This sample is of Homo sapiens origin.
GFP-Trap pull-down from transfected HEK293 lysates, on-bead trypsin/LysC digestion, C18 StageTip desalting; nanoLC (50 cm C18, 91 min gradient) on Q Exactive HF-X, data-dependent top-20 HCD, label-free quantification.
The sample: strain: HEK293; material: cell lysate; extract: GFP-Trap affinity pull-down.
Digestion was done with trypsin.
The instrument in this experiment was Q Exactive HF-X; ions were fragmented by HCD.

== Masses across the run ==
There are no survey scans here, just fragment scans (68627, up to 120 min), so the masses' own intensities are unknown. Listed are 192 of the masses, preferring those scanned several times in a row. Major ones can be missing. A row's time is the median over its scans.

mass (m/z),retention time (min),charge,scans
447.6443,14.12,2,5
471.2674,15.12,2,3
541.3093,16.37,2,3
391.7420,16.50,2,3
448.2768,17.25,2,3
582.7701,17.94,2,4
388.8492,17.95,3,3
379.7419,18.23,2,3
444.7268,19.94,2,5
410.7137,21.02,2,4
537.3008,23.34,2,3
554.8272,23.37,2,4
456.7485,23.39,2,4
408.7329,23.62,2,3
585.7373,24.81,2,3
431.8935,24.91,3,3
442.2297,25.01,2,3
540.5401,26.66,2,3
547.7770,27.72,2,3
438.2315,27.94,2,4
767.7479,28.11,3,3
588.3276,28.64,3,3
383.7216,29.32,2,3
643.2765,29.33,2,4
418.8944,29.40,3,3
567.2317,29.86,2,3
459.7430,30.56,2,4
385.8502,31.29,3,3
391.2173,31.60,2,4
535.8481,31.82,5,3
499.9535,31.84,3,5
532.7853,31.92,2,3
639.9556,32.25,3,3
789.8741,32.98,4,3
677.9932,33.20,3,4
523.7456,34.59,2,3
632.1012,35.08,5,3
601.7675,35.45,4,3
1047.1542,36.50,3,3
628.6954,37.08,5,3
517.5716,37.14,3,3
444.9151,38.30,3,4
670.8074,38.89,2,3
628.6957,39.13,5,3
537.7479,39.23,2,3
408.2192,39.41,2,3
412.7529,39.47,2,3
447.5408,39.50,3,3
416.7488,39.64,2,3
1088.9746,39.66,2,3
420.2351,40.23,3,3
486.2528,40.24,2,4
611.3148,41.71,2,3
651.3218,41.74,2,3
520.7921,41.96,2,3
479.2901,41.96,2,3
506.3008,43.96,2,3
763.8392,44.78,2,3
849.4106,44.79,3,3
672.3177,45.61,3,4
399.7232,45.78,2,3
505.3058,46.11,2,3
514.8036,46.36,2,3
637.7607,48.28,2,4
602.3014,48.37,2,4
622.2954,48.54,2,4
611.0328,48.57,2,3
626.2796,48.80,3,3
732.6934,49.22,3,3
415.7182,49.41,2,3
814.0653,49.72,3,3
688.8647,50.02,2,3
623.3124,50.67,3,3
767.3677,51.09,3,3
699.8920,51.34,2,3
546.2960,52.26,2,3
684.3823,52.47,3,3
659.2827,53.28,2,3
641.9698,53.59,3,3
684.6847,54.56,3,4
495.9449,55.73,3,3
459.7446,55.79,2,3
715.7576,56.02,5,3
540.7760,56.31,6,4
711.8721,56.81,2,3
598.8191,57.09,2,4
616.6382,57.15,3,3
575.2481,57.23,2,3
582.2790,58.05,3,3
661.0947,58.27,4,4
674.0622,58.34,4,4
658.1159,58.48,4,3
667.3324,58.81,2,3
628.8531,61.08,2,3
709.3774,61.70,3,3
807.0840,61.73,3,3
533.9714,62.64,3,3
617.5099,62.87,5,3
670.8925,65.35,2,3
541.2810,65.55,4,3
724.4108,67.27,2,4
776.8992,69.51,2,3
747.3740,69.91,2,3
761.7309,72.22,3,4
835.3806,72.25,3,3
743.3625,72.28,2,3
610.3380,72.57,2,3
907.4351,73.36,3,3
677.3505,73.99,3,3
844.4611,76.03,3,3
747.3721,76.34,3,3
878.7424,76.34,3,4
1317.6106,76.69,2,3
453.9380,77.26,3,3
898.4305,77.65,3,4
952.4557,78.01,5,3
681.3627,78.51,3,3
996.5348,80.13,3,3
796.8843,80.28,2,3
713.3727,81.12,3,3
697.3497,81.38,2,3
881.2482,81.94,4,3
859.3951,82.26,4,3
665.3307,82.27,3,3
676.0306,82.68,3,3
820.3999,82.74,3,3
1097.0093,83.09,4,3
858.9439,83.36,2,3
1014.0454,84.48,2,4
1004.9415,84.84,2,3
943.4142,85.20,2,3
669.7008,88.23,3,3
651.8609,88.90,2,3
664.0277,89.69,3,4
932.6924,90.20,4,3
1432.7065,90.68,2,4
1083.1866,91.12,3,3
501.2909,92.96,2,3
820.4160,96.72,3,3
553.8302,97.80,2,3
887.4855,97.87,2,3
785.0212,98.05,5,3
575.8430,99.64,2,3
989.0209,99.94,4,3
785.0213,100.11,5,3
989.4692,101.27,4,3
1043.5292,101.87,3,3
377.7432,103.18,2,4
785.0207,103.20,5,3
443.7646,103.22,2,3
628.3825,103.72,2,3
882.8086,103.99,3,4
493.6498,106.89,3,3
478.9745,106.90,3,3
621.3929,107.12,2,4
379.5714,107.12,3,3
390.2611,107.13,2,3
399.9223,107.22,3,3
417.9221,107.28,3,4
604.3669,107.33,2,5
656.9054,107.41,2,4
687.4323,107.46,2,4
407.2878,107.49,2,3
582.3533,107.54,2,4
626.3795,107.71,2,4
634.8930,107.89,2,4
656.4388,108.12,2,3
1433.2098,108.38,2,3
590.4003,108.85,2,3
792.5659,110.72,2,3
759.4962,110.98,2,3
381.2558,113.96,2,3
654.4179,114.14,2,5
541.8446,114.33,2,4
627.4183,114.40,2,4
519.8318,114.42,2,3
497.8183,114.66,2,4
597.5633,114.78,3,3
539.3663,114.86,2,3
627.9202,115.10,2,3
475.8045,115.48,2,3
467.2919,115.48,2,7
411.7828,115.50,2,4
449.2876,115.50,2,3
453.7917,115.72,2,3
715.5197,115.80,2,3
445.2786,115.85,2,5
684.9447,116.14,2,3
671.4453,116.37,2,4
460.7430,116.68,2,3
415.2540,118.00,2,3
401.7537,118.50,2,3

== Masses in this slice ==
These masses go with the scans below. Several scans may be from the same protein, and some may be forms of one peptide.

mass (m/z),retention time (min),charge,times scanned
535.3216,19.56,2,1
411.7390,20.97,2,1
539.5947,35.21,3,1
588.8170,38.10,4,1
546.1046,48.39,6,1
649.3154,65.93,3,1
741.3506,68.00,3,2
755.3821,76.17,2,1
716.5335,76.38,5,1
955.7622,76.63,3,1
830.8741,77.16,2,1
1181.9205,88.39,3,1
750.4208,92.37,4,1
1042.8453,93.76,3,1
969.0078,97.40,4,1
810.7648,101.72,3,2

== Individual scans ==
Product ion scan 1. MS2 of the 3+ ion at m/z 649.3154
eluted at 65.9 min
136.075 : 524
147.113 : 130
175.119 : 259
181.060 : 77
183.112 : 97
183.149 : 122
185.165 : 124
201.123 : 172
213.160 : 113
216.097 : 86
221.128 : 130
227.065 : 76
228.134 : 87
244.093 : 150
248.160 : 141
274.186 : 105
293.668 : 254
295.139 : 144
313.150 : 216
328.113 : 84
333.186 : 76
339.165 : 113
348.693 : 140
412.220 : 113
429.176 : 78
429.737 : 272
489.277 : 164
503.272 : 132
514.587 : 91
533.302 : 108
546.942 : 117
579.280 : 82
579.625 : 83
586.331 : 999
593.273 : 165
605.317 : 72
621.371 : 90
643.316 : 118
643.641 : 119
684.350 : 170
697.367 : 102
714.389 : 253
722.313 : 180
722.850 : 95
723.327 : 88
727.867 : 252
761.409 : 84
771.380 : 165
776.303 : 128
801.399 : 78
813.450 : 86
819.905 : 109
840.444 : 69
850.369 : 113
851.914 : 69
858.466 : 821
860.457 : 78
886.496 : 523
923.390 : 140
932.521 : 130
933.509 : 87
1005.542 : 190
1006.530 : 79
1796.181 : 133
Ion assignments: 858.47 is y7, 429.74 is y7 2+, 727.87 is y13 2+, 1005.54 is y8, 684.35 is y12 2+, 244.09 is b2, 248.16 is y2, 923.39 is b9-H2O, 503.27 is y8 2+, 147.11 is y1, 643.64 is prec-NH3 3+, 643.32 is prec-H2O 3+, 533.30 is y4, 216.10 is a2, 328.11 is b3-NH3, 761.41 is y6, 801.40 is y14 2+, 227.07 is b2-NH3, 605.32 is y10 2+
Call: QDTFSGTGFFPLDRETK (near certain)
Protein: Ubiquitin carboxyl-terminal hydrolase 15 (USP15, Q9Y4E8)

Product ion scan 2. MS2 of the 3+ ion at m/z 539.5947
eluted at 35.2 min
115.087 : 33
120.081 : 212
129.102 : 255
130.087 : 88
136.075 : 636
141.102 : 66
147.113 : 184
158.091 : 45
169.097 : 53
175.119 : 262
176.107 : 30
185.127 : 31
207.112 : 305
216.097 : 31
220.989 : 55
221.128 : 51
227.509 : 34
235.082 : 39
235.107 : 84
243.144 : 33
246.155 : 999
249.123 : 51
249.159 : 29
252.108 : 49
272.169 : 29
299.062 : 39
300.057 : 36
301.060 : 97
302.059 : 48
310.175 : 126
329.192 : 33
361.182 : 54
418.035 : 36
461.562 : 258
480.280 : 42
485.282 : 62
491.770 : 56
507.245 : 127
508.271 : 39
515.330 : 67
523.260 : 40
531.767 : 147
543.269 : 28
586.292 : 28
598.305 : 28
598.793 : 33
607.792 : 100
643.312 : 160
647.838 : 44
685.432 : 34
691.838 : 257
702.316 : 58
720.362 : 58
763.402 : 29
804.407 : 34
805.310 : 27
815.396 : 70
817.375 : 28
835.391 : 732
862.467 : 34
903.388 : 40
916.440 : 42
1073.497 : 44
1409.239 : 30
Ion assignments: 136.08 is imm Y, 207.11 is a2, 461.56 is y12 3+, 691.84 is y12 2+, 129.10 is y1-H2O, 147.11 is y1, 643.31 is y11 2+, 310.18 is y2, 607.79 is y10 2+, 130.09 is y1-NH3, 235.11 is b2, 480.28 is y4, 598.79 is y10-H2O 2+, 543.27 is y9 2+
Call: YAPAEGNRYDGIYK (near certain)
Protein: E3 ubiquitin-protein ligase UHRF1 (UHRF1, Q96T88)

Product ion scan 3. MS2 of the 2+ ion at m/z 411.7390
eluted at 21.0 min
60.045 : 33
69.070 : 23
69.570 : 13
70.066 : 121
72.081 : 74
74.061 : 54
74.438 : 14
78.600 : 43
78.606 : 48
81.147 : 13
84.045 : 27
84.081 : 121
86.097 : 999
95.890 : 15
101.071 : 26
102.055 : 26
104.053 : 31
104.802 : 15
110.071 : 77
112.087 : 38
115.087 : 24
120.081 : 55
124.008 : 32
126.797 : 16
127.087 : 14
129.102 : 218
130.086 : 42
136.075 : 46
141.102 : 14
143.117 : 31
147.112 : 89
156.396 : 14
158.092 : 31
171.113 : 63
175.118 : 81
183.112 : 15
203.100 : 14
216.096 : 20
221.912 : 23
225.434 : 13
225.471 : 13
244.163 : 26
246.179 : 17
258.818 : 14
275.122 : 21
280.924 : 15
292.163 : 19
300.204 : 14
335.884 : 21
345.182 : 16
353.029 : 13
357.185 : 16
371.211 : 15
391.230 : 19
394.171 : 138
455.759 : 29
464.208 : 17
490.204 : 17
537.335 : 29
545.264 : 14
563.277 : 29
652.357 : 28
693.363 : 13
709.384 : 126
Ion assignments: 86.10 is imm L/I, 129.10 is y1-H2O, 709.38 is y6, 84.08 is imm K-NH3, 147.11 is y1, 72.08 is imm V, 171.11 is b2, 136.08 is imm Y, 130.09 is y1-NH3, 143.12 is a2, 537.34 is y4, 652.36 is y5, 292.16 is internal YK, 391.23 is internal YKV, 246.18 is y2, 464.21 is internal GDYK
Call: IGDYKVK (near certain)
Protein: TGF-beta-activated kinase 1 and MAP3K7-binding protein 1 (TAB1, Q15750)

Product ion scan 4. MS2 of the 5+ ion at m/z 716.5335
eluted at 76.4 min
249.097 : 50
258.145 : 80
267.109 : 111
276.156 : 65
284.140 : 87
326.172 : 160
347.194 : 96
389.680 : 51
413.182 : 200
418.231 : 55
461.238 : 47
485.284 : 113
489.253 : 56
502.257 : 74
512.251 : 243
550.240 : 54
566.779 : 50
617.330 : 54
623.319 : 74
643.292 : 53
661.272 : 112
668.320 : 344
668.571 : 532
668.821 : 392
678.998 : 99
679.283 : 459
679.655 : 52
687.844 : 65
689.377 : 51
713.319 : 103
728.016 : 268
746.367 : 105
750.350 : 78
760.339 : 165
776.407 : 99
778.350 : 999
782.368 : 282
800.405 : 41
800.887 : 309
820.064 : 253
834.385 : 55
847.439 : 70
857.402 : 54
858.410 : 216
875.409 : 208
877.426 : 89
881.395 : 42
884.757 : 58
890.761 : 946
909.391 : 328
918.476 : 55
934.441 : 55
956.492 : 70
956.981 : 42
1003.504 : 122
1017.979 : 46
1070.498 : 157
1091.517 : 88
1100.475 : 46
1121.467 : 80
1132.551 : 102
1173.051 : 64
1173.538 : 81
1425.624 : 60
Ion assignments: 778.35 is b6, 890.76 is y22 3+, 679.28 is b5, 909.39 is b7, 800.89 is y14 2+, 782.37 is y19 3+, 728.02 is y18 3+, 820.06 is y20 3+, 512.25 is internal PWEV, 858.41 is y15 2+, 875.41 is y8, 413.18 is internal PWE, 760.34 is b6-H2O, 326.17 is internal PDL, 1003.50 is y9, 661.27 is b5-H2O, 267.11 is b2, 746.37 is y7, 1132.55 is y10, 679.00 is y17 3+, 347.19 is y3, 1091.52 is y18 2+, 284.14 is internal PW, 1121.47 is b9, 258.15 is y2-H2O, 502.26 is y9 2+, 623.32 is y11 2+, 276.16 is y2, 687.84 is y12 2+, 1173.05 is y19 2+, 418.23 is y4, 934.44 is y23 3+, 550.24 is b4, 617.33 is y6, 857.40 is y8-H2O, 643.29 is internal PWEVM, 389.68 is b6 2+, 566.78 is y10 2+, 249.10 is b2-H2O, 1017.98 is y17 2+, 881.40 is a7
Call: EHPWEVMPDLYFYRDPEEIEKEEQAAAEK (near certain)
Protein: Small ribosomal subunit protein uS2 (RPSA, P08865) (or a close relative)

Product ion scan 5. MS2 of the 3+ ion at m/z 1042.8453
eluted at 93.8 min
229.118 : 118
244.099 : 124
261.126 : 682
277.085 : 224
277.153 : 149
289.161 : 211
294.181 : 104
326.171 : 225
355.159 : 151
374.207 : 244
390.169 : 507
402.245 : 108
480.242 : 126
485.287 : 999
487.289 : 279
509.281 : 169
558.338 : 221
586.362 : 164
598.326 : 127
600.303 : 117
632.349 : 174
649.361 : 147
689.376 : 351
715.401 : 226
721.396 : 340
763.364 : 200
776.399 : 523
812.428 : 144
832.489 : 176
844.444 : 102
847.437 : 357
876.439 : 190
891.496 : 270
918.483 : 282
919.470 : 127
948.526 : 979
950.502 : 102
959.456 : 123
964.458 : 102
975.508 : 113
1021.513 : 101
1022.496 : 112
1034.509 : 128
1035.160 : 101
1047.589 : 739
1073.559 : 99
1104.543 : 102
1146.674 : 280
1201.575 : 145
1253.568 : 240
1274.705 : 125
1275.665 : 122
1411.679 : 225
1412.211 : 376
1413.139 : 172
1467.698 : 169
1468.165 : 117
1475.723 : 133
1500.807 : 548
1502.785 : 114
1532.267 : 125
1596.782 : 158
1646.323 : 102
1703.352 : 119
Ion assignments: 649.36 is b6, 1201.58 is b10, 812.43 is b7, 480.24 is y4, 959.46 is b8
Call: HGLEVIYM[Oxidation]IEPIDEYCVQQLKEFEGK (toss-up)
Protein: Heat shock protein HSP 90-alpha (HSP90AA1, P07900), if the peptide is right

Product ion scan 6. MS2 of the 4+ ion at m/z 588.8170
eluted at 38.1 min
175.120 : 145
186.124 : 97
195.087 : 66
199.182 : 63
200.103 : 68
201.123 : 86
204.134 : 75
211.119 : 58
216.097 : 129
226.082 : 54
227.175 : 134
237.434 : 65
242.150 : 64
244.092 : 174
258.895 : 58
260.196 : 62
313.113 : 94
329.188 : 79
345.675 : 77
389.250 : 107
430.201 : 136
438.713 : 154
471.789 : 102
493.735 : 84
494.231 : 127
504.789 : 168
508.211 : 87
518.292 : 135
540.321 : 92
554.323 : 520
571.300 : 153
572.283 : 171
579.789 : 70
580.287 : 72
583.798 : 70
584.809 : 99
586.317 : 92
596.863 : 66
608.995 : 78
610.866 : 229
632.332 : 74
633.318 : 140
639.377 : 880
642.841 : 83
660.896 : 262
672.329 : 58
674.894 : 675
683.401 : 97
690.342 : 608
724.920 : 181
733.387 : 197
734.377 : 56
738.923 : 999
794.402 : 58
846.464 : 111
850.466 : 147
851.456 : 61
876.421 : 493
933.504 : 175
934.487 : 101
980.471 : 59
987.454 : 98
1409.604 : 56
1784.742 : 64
Ion assignments: 738.92 is b15 2+, 639.38 is b13 2+, 674.89 is b14 2+, 690.34 is y7, 554.32 is b11 2+, 876.42 is y8, 610.87 is b12 2+, 504.79 is b10 2+, 438.71 is y8 2+, 633.32 is y6, 430.20 is y8-NH3 2+, 518.29 is y5, 494.23 is y9-NH3 2+, 389.25 is y4, 987.45 is y9-NH3, 186.12 is y2-H2O, 201.12 is internal VT, 493.74 is y9-H2O 2+, 345.68 is y7 2+, 204.13 is y2, 200.10 is internal AQ, 242.15 is internal LGA, 672.33 is y7-H2O, 211.12 is b2-NH3
Call: ARPGGNRVTVVLGAQWGDEGKGK (near certain)
Protein: Adenylosuccinate synthetase isozyme 2 (ADSS2, P30520)

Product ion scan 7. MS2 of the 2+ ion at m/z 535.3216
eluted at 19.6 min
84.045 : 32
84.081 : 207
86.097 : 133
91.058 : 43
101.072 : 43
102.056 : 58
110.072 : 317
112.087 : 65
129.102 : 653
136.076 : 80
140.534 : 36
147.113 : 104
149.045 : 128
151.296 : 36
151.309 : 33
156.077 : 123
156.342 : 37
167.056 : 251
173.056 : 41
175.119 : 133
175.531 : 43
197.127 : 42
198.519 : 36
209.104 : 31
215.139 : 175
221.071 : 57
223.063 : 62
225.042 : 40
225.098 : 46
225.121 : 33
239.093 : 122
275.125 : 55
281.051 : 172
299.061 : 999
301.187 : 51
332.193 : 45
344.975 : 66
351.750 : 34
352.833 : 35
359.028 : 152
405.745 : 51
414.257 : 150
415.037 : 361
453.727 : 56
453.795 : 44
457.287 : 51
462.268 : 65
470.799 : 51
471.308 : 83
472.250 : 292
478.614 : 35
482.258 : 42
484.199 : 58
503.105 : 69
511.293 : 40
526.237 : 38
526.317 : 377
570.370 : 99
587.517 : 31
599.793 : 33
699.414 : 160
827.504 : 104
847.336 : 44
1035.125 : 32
Ion assignments: 129.10 is y1-H2O, 526.32 is prec-H2O 2+, 84.08 is imm K-NH3, 215.14 is a2, 699.41 is y6, 414.26 is y7 2+, 86.10 is imm L/I, 147.11 is y1, 827.50 is y7, 570.37 is y5, 462.27 is b8 2+, 112.09 is imm R-NH3, 102.06 is a1, 470.80 is y8 2+, 405.75 is y7-NH3 2+, 301.19 is y3, 457.29 is y4, 482.26 is b4-H2O, 225.12 is b2-H2O, 84.05 is imm E-H2O
Call: EIKEIRPGK (near certain)
Protein: 1-phosphatidylinositol 4,5-bisphosphate phosphodiesterase gamma-1 (PLCG1, P19174) (or a close relative)

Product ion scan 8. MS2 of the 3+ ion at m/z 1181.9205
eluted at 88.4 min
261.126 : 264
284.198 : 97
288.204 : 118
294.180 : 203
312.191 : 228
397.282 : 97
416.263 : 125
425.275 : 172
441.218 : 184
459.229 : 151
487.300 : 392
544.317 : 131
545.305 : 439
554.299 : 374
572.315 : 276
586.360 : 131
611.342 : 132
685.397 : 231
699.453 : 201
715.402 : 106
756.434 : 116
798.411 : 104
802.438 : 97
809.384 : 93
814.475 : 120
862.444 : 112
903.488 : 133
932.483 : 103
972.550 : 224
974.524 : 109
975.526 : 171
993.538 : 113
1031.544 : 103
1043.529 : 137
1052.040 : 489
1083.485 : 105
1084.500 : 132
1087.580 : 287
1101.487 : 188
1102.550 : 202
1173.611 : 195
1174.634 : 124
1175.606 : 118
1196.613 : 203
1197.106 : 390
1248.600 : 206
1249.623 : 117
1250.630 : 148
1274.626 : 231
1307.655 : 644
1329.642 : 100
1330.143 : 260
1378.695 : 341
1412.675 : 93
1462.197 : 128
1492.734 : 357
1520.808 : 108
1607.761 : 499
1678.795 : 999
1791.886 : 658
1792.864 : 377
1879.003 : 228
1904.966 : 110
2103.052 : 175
Ion assignments: 545.31 is y5, 1173.61 is y12, 1101.49 is b12, 903.49 is y9, 1175.61 is prec-H2O 3+, 1520.81 is y15, 715.40 is y7, 1083.49 is b12-H2O, 1031.54 is y10, 802.44 is y8
Call: LGCSPANGNSTVPSLPDNNALFVTAAQTSGLPSSVR via the M+1 peak (toss-up); alternatively LGCSPANGNSTVPSLPDNN[Deamidated]ALFVTAAQTSGLPSSVR (long shot); alternatively LGCSPANGNSTVPSLPDN[Deamidated]NALFVTAAQTSGLPSSVR (long shot)
A deamidated peptide is hard to tell from a heavier isotope of the unmodified one.
Protein: Diphosphoinositol polyphosphate phosphohydrolase 2 (NUDT4, Q9NZJ9) (or a close relative), if the peptide is right

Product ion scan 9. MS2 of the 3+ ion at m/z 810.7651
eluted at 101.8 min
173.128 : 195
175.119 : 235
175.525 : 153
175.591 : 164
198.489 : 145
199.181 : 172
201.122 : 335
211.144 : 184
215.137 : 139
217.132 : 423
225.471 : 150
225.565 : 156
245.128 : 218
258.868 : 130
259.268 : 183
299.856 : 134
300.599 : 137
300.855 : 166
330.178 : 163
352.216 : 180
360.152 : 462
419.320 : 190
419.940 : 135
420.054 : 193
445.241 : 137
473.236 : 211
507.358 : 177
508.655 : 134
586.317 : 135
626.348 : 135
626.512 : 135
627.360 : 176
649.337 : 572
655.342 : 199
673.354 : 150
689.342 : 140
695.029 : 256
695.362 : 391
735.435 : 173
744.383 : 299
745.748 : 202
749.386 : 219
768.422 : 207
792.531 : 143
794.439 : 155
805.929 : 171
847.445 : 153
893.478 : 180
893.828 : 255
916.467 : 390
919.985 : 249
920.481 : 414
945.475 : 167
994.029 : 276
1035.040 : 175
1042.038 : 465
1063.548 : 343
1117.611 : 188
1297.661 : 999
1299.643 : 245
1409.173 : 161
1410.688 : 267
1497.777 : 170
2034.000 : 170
Ion assignments: 1297.66 is y11, 649.34 is y11 2+, 1042.04 is y18 2+, 360.15 is internal PFD, 920.48 is y16 2+ 13C, 695.36 is y18 3+ 13C, 916.47 is y8, 1063.55 is y9, 201.12 is b2, 695.03 is y18 3+, 919.99 is y16 2+, 175.12 is y1, 749.39 is y13 2+, 473.24 is internal PFDL, 173.13 is a2, 805.93 is y14 2+, 1497.78 is y13, 330.18 is b3-H2O, 673.35 is internal PFDLLS, 445.24 is b4, 626.35 is y5-NH3, 586.32 is internal PFDLL
Call: LSFPFDLLSLPHFSGEQIVQR (near certain)
Protein: Mdm2-binding protein (MTBP, Q96DY7)

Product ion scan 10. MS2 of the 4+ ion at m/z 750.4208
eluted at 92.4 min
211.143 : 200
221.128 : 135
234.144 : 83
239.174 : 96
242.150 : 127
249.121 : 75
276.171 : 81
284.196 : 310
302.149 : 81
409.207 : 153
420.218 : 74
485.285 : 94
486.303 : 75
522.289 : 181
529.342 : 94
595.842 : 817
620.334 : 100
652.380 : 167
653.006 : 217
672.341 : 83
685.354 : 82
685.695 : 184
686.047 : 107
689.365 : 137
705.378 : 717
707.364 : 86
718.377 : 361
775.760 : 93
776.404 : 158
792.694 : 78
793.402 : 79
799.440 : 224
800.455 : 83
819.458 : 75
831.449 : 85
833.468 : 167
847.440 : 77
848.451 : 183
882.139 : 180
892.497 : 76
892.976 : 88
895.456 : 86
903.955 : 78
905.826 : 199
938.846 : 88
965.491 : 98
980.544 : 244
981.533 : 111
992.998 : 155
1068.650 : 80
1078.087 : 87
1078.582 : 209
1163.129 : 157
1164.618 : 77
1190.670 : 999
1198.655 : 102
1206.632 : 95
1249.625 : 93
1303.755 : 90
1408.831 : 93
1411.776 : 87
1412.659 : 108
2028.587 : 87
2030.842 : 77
Ion assignments: 1190.67 is y11, 595.84 is y11 2+, 705.38 is y7, 284.20 is b3, 980.54 is y9, 799.44 is y22 3+, 1078.58 is y19 2+ 13C, 211.14 is internal LP, 905.83 is y25 3+, 848.45 is b16 2+, 882.14 is y24 3+, 652.38 is y12 2+, 833.47 is y8, 1163.13 is y21 2+, 221.13 is internal TF-CO, 242.15 is internal AVA, 1198.66 is y22 2+, 775.76 is y21 3+, 1303.76 is y12, 938.85 is y26 3+, 1078.09 is y19 2+, 234.14 is y2, 276.17 is internal KF, 892.50 is y16 2+, 249.12 is internal TF, 486.30 is internal PLFK
Call: LAVATFAGIENKFGLYLPLFKPSVSTSK (very likely)
Protein: Electrogenic aspartate/glutamate antiporter SLC25A13, mitochondrial (SLC25A13, Q9UJS0)

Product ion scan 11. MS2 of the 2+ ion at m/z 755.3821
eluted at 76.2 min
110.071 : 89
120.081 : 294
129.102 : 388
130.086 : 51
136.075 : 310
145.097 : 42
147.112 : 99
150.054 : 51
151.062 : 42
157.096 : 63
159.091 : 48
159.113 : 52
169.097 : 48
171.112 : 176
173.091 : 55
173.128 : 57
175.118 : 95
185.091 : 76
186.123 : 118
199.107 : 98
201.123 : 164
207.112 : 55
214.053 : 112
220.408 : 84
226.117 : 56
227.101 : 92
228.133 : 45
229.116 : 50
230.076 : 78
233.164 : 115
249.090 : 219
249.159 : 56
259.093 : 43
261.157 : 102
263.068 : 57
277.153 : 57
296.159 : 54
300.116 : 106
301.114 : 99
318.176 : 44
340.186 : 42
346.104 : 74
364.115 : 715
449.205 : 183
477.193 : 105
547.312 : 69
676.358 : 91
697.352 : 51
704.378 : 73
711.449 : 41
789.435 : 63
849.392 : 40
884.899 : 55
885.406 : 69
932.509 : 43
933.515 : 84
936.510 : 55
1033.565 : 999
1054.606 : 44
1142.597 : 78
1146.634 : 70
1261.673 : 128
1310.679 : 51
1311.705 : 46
Ion assignments: 1033.57 is y9, 364.12 is b3, 120.08 is imm F, 249.09 is b2, 449.21 is a4, 201.12 is internal DL-CO, 1261.67 is y11, 233.16 is internal FL-CO, 300.12 is b3-CH4SO, 477.19 is b4, 261.16 is internal FL, 175.12 is y1, 676.36 is y6, 185.09 is b2-CH4SO, 346.10 is b3-H2O, 1146.63 is y10, 547.31 is y5, 789.44 is y7, 263.07 is internal M[Oxidation]D, 936.51 is y8, 229.12 is internal DL
Call: TM[Oxidation]DLPFLEASTLR (near certain)
Protein: 1-phosphatidylinositol 4,5-bisphosphate phosphodiesterase gamma-1 (PLCG1, P19174)

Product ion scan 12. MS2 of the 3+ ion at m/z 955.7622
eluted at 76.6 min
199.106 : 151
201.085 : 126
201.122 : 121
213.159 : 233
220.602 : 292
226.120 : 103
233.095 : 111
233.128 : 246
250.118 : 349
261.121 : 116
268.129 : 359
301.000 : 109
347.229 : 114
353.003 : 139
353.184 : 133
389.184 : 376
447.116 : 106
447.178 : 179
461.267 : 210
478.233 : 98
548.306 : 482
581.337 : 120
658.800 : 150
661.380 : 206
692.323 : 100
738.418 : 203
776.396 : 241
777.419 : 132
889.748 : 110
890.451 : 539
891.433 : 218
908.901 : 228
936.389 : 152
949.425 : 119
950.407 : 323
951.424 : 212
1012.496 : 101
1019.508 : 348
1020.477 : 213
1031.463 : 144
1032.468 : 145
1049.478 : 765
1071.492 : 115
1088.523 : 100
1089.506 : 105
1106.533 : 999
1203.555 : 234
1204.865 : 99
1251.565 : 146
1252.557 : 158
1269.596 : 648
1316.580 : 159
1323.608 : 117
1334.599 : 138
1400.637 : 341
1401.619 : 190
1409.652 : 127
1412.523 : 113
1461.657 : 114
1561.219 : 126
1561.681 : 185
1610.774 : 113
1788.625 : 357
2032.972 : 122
Ion assignments: 1106.53 is y10, 1049.48 is b10, 1269.60 is y11, 890.45 is y8, 548.31 is y5, 1019.51 is y9, 1400.64 is y12, 950.41 is b9, 908.90 is y16 2+, 461.27 is y4, 661.38 is y6, 1316.58 is b13-H2O, 1252.56 is y11-NH3, 199.11 is internal PT, 1251.57 is y11-H2O, 1032.47 is b10-H2O 13C, 1031.46 is b10-H2O, 1334.60 is b13, 353.18 is b4-H2O, 201.09 is internal AE, 201.12 is internal IS, 949.43 is y17-H2O 2+, 347.23 is y3, 1089.51 is y10-NH3, 692.32 is b7, 1088.52 is y10-H2O
Call: LAEGSAYEEVPTSMMYSENDISNSIK (near certain)
Protein: 1-phosphatidylinositol 4,5-bisphosphate phosphodiesterase gamma-1 (PLCG1, P19174)

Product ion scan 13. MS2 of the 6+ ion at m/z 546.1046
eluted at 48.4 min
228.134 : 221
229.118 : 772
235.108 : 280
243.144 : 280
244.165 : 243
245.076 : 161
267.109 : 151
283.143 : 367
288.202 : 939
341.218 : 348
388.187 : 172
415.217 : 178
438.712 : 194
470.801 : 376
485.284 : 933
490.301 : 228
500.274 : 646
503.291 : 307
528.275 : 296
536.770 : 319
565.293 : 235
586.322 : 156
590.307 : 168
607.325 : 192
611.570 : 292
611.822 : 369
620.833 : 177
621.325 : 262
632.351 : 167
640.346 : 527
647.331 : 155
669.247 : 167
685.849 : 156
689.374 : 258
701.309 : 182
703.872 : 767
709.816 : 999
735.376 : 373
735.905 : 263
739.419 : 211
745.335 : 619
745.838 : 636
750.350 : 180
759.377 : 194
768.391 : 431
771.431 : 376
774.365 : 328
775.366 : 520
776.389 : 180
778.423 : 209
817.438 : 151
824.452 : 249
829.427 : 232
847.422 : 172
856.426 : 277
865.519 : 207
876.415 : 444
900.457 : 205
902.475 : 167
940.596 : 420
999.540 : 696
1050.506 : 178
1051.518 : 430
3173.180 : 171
Ion assignments: 940.60 is y8, 470.80 is y8 2+, 283.14 is a2, 490.30 is y4, 669.25 is b5
Call: YFDENAAEDFEKHESVEYKPPKKPFVK (toss-up)
Protein: Ubiquitin carboxyl-terminal hydrolase 15 (USP15, Q9Y4E8), if the peptide is right

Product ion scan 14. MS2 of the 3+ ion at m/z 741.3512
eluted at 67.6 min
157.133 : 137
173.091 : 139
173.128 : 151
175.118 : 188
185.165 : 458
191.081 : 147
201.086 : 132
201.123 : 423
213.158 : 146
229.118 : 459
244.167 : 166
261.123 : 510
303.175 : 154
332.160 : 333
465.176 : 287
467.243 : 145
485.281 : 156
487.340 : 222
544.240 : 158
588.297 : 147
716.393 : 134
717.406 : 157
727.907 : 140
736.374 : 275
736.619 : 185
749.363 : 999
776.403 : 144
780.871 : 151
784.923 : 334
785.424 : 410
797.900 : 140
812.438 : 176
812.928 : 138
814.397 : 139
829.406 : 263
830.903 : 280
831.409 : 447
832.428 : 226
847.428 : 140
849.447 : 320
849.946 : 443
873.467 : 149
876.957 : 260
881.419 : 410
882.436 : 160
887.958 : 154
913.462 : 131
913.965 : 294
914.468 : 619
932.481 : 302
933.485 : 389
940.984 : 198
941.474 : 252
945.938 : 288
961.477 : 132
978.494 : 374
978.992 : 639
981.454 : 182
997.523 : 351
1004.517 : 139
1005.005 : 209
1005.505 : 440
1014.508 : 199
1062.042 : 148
Ion assignments: 749.36 is y15 2+, 261.12 is b2, 881.42 is y17 2+, 332.16 is b3, 945.94 is y18 2+, 175.12 is y1, 981.45 is y19 2+, 544.24 is b5-H2O, 588.30 is y5
Call: [Acetyl]-AFAETYPAASSLPNGDCGRPR (very likely)
Protein: Adenylosuccinate synthetase isozyme 2 (ADSS2, P30520)

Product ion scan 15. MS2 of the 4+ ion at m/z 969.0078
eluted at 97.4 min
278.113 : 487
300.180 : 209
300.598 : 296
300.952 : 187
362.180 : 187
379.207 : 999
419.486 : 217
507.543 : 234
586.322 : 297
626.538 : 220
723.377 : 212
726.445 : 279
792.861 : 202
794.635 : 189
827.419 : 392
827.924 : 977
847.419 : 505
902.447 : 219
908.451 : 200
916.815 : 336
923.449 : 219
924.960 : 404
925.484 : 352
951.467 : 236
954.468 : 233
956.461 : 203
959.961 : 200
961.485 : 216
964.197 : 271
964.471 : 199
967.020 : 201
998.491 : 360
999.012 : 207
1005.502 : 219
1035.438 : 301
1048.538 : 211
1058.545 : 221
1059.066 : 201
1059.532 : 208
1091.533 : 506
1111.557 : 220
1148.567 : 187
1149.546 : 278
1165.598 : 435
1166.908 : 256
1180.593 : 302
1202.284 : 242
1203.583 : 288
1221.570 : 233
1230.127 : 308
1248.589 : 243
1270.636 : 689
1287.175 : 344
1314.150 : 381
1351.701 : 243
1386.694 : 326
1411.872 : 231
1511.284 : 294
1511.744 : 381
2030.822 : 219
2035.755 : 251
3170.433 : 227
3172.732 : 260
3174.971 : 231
Ion assignments: 379.21 is b3, 1165.60 is y29 3+, 1386.69 is y23 2+, 1230.13 is y20 2+, 1180.59 is y19 2+, 726.45 is y6, 362.18 is b3-NH3
Call: IHQPYTLTFAELVEDYEHYIKEGLEKPVEIIR (toss-up)
Protein: Probable ATP-dependent RNA helicase DDX20 (DDX20, Q9UHI6), if the peptide is right

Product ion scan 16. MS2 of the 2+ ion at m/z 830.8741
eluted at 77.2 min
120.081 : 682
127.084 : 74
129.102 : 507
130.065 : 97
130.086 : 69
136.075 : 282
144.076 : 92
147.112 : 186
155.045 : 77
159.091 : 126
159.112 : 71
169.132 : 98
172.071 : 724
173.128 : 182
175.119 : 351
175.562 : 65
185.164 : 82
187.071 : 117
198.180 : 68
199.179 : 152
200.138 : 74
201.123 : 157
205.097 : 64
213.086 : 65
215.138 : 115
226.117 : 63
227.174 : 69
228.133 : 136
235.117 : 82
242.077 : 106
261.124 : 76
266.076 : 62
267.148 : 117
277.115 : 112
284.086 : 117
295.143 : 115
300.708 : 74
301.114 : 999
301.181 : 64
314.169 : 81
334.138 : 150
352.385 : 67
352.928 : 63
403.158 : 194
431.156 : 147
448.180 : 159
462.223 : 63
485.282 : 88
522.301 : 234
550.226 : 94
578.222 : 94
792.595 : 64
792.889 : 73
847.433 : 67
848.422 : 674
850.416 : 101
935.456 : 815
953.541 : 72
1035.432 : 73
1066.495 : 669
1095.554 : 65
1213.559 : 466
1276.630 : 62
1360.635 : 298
Ion assignments: 301.11 is b3, 935.46 is y8, 172.07 is b2, 120.08 is imm F, 848.42 is y7, 1066.50 is y9, 1213.56 is y10, 175.12 is y1, 1360.64 is y11, 522.30 is y4, 173.13 is internal VT-CO, 448.18 is b4, 201.12 is internal VT, 334.14 is internal GEF, 431.16 is b4-NH3, 187.07 is internal GE, 284.09 is b3-NH3, 267.15 is internal FF-CO, 295.14 is internal FF, 277.12 is internal EF, 578.22 is b5-NH3, 144.08 is a2, 155.05 is b2-NH3
Call: NGEFFMSPNDFVTR (near certain)
Protein: Electrogenic aspartate/glutamate antiporter SLC25A13, mitochondrial (SLC25A13, Q9UJS0)

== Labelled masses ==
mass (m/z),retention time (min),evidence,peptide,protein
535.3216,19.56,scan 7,EIKEIRPGK,PLCG1 (or a close relative)
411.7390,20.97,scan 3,IGDYKVK,TAB1
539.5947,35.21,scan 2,YAPAEGNRYDGIYK,UHRF1
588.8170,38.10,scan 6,ARPGGNRVTVVLGAQWGDEGKGK,ADSS2
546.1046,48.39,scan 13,YFDENAAEDFEKHESVEYKPPKKPFVK (uncertain),"USP15, if the peptide is right"
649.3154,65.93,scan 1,QDTFSGTGFFPLDRETK,USP15
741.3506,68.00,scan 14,[Acetyl]-AFAETYPAASSLPNGDCGRPR,ADSS2
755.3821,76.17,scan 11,TM[Oxidation]DLPFLEASTLR,PLCG1
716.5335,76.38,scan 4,EHPWEVMPDLYFYRDPEEIEKEEQAAAEK,RPSA (or a close relative)
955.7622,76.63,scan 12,LAEGSAYEEVPTSMMYSENDISNSIK,PLCG1
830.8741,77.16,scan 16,NGEFFMSPNDFVTR,SLC25A13
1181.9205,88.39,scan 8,LGCSPANGNSTVPSLPDNNALFVTAAQTSGLPSSVR via the M+1 peak (only a guess),"NUDT4 (or a close relative), if the peptide is right"
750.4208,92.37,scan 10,LAVATFAGIENKFGLYLPLFKPSVSTSK,SLC25A13
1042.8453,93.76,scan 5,HGLEVIYM[Oxidation]IEPIDEYCVQQLKEFEGK (uncertain),"HSP90AA1, if the peptide is right"
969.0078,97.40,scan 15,IHQPYTLTFAELVEDYEHYIKEGLEKPVEIIR (uncertain),"DDX20, if the peptide is right"
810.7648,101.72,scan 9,LSFPFDLLSLPHFSGEQIVQR,MTBP

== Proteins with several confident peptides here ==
- Scans 6 and 14: 2 peptides of Adenylosuccinate synthetase isozyme 2 (ADSS2, P30520). These scans cover residues 2-45 of its 456 residues.
- Scans 7, 11 and 12: 3 peptides of 1-phosphatidylinositol 4,5-bisphosphate phosphodiesterase gamma-1 (PLCG1, P19174). These scans cover residues 77-85, 227-239 and 466-491 of its 1290 residues. 1 of the peptides could also come from a close relative.
- Scans 10 and 16: 2 peptides of Electrogenic aspartate/glutamate antiporter SLC25A13, mitochondrial (SLC25A13, Q9UJS0). These scans cover residues 30-43 and 642-669 of its 675 residues.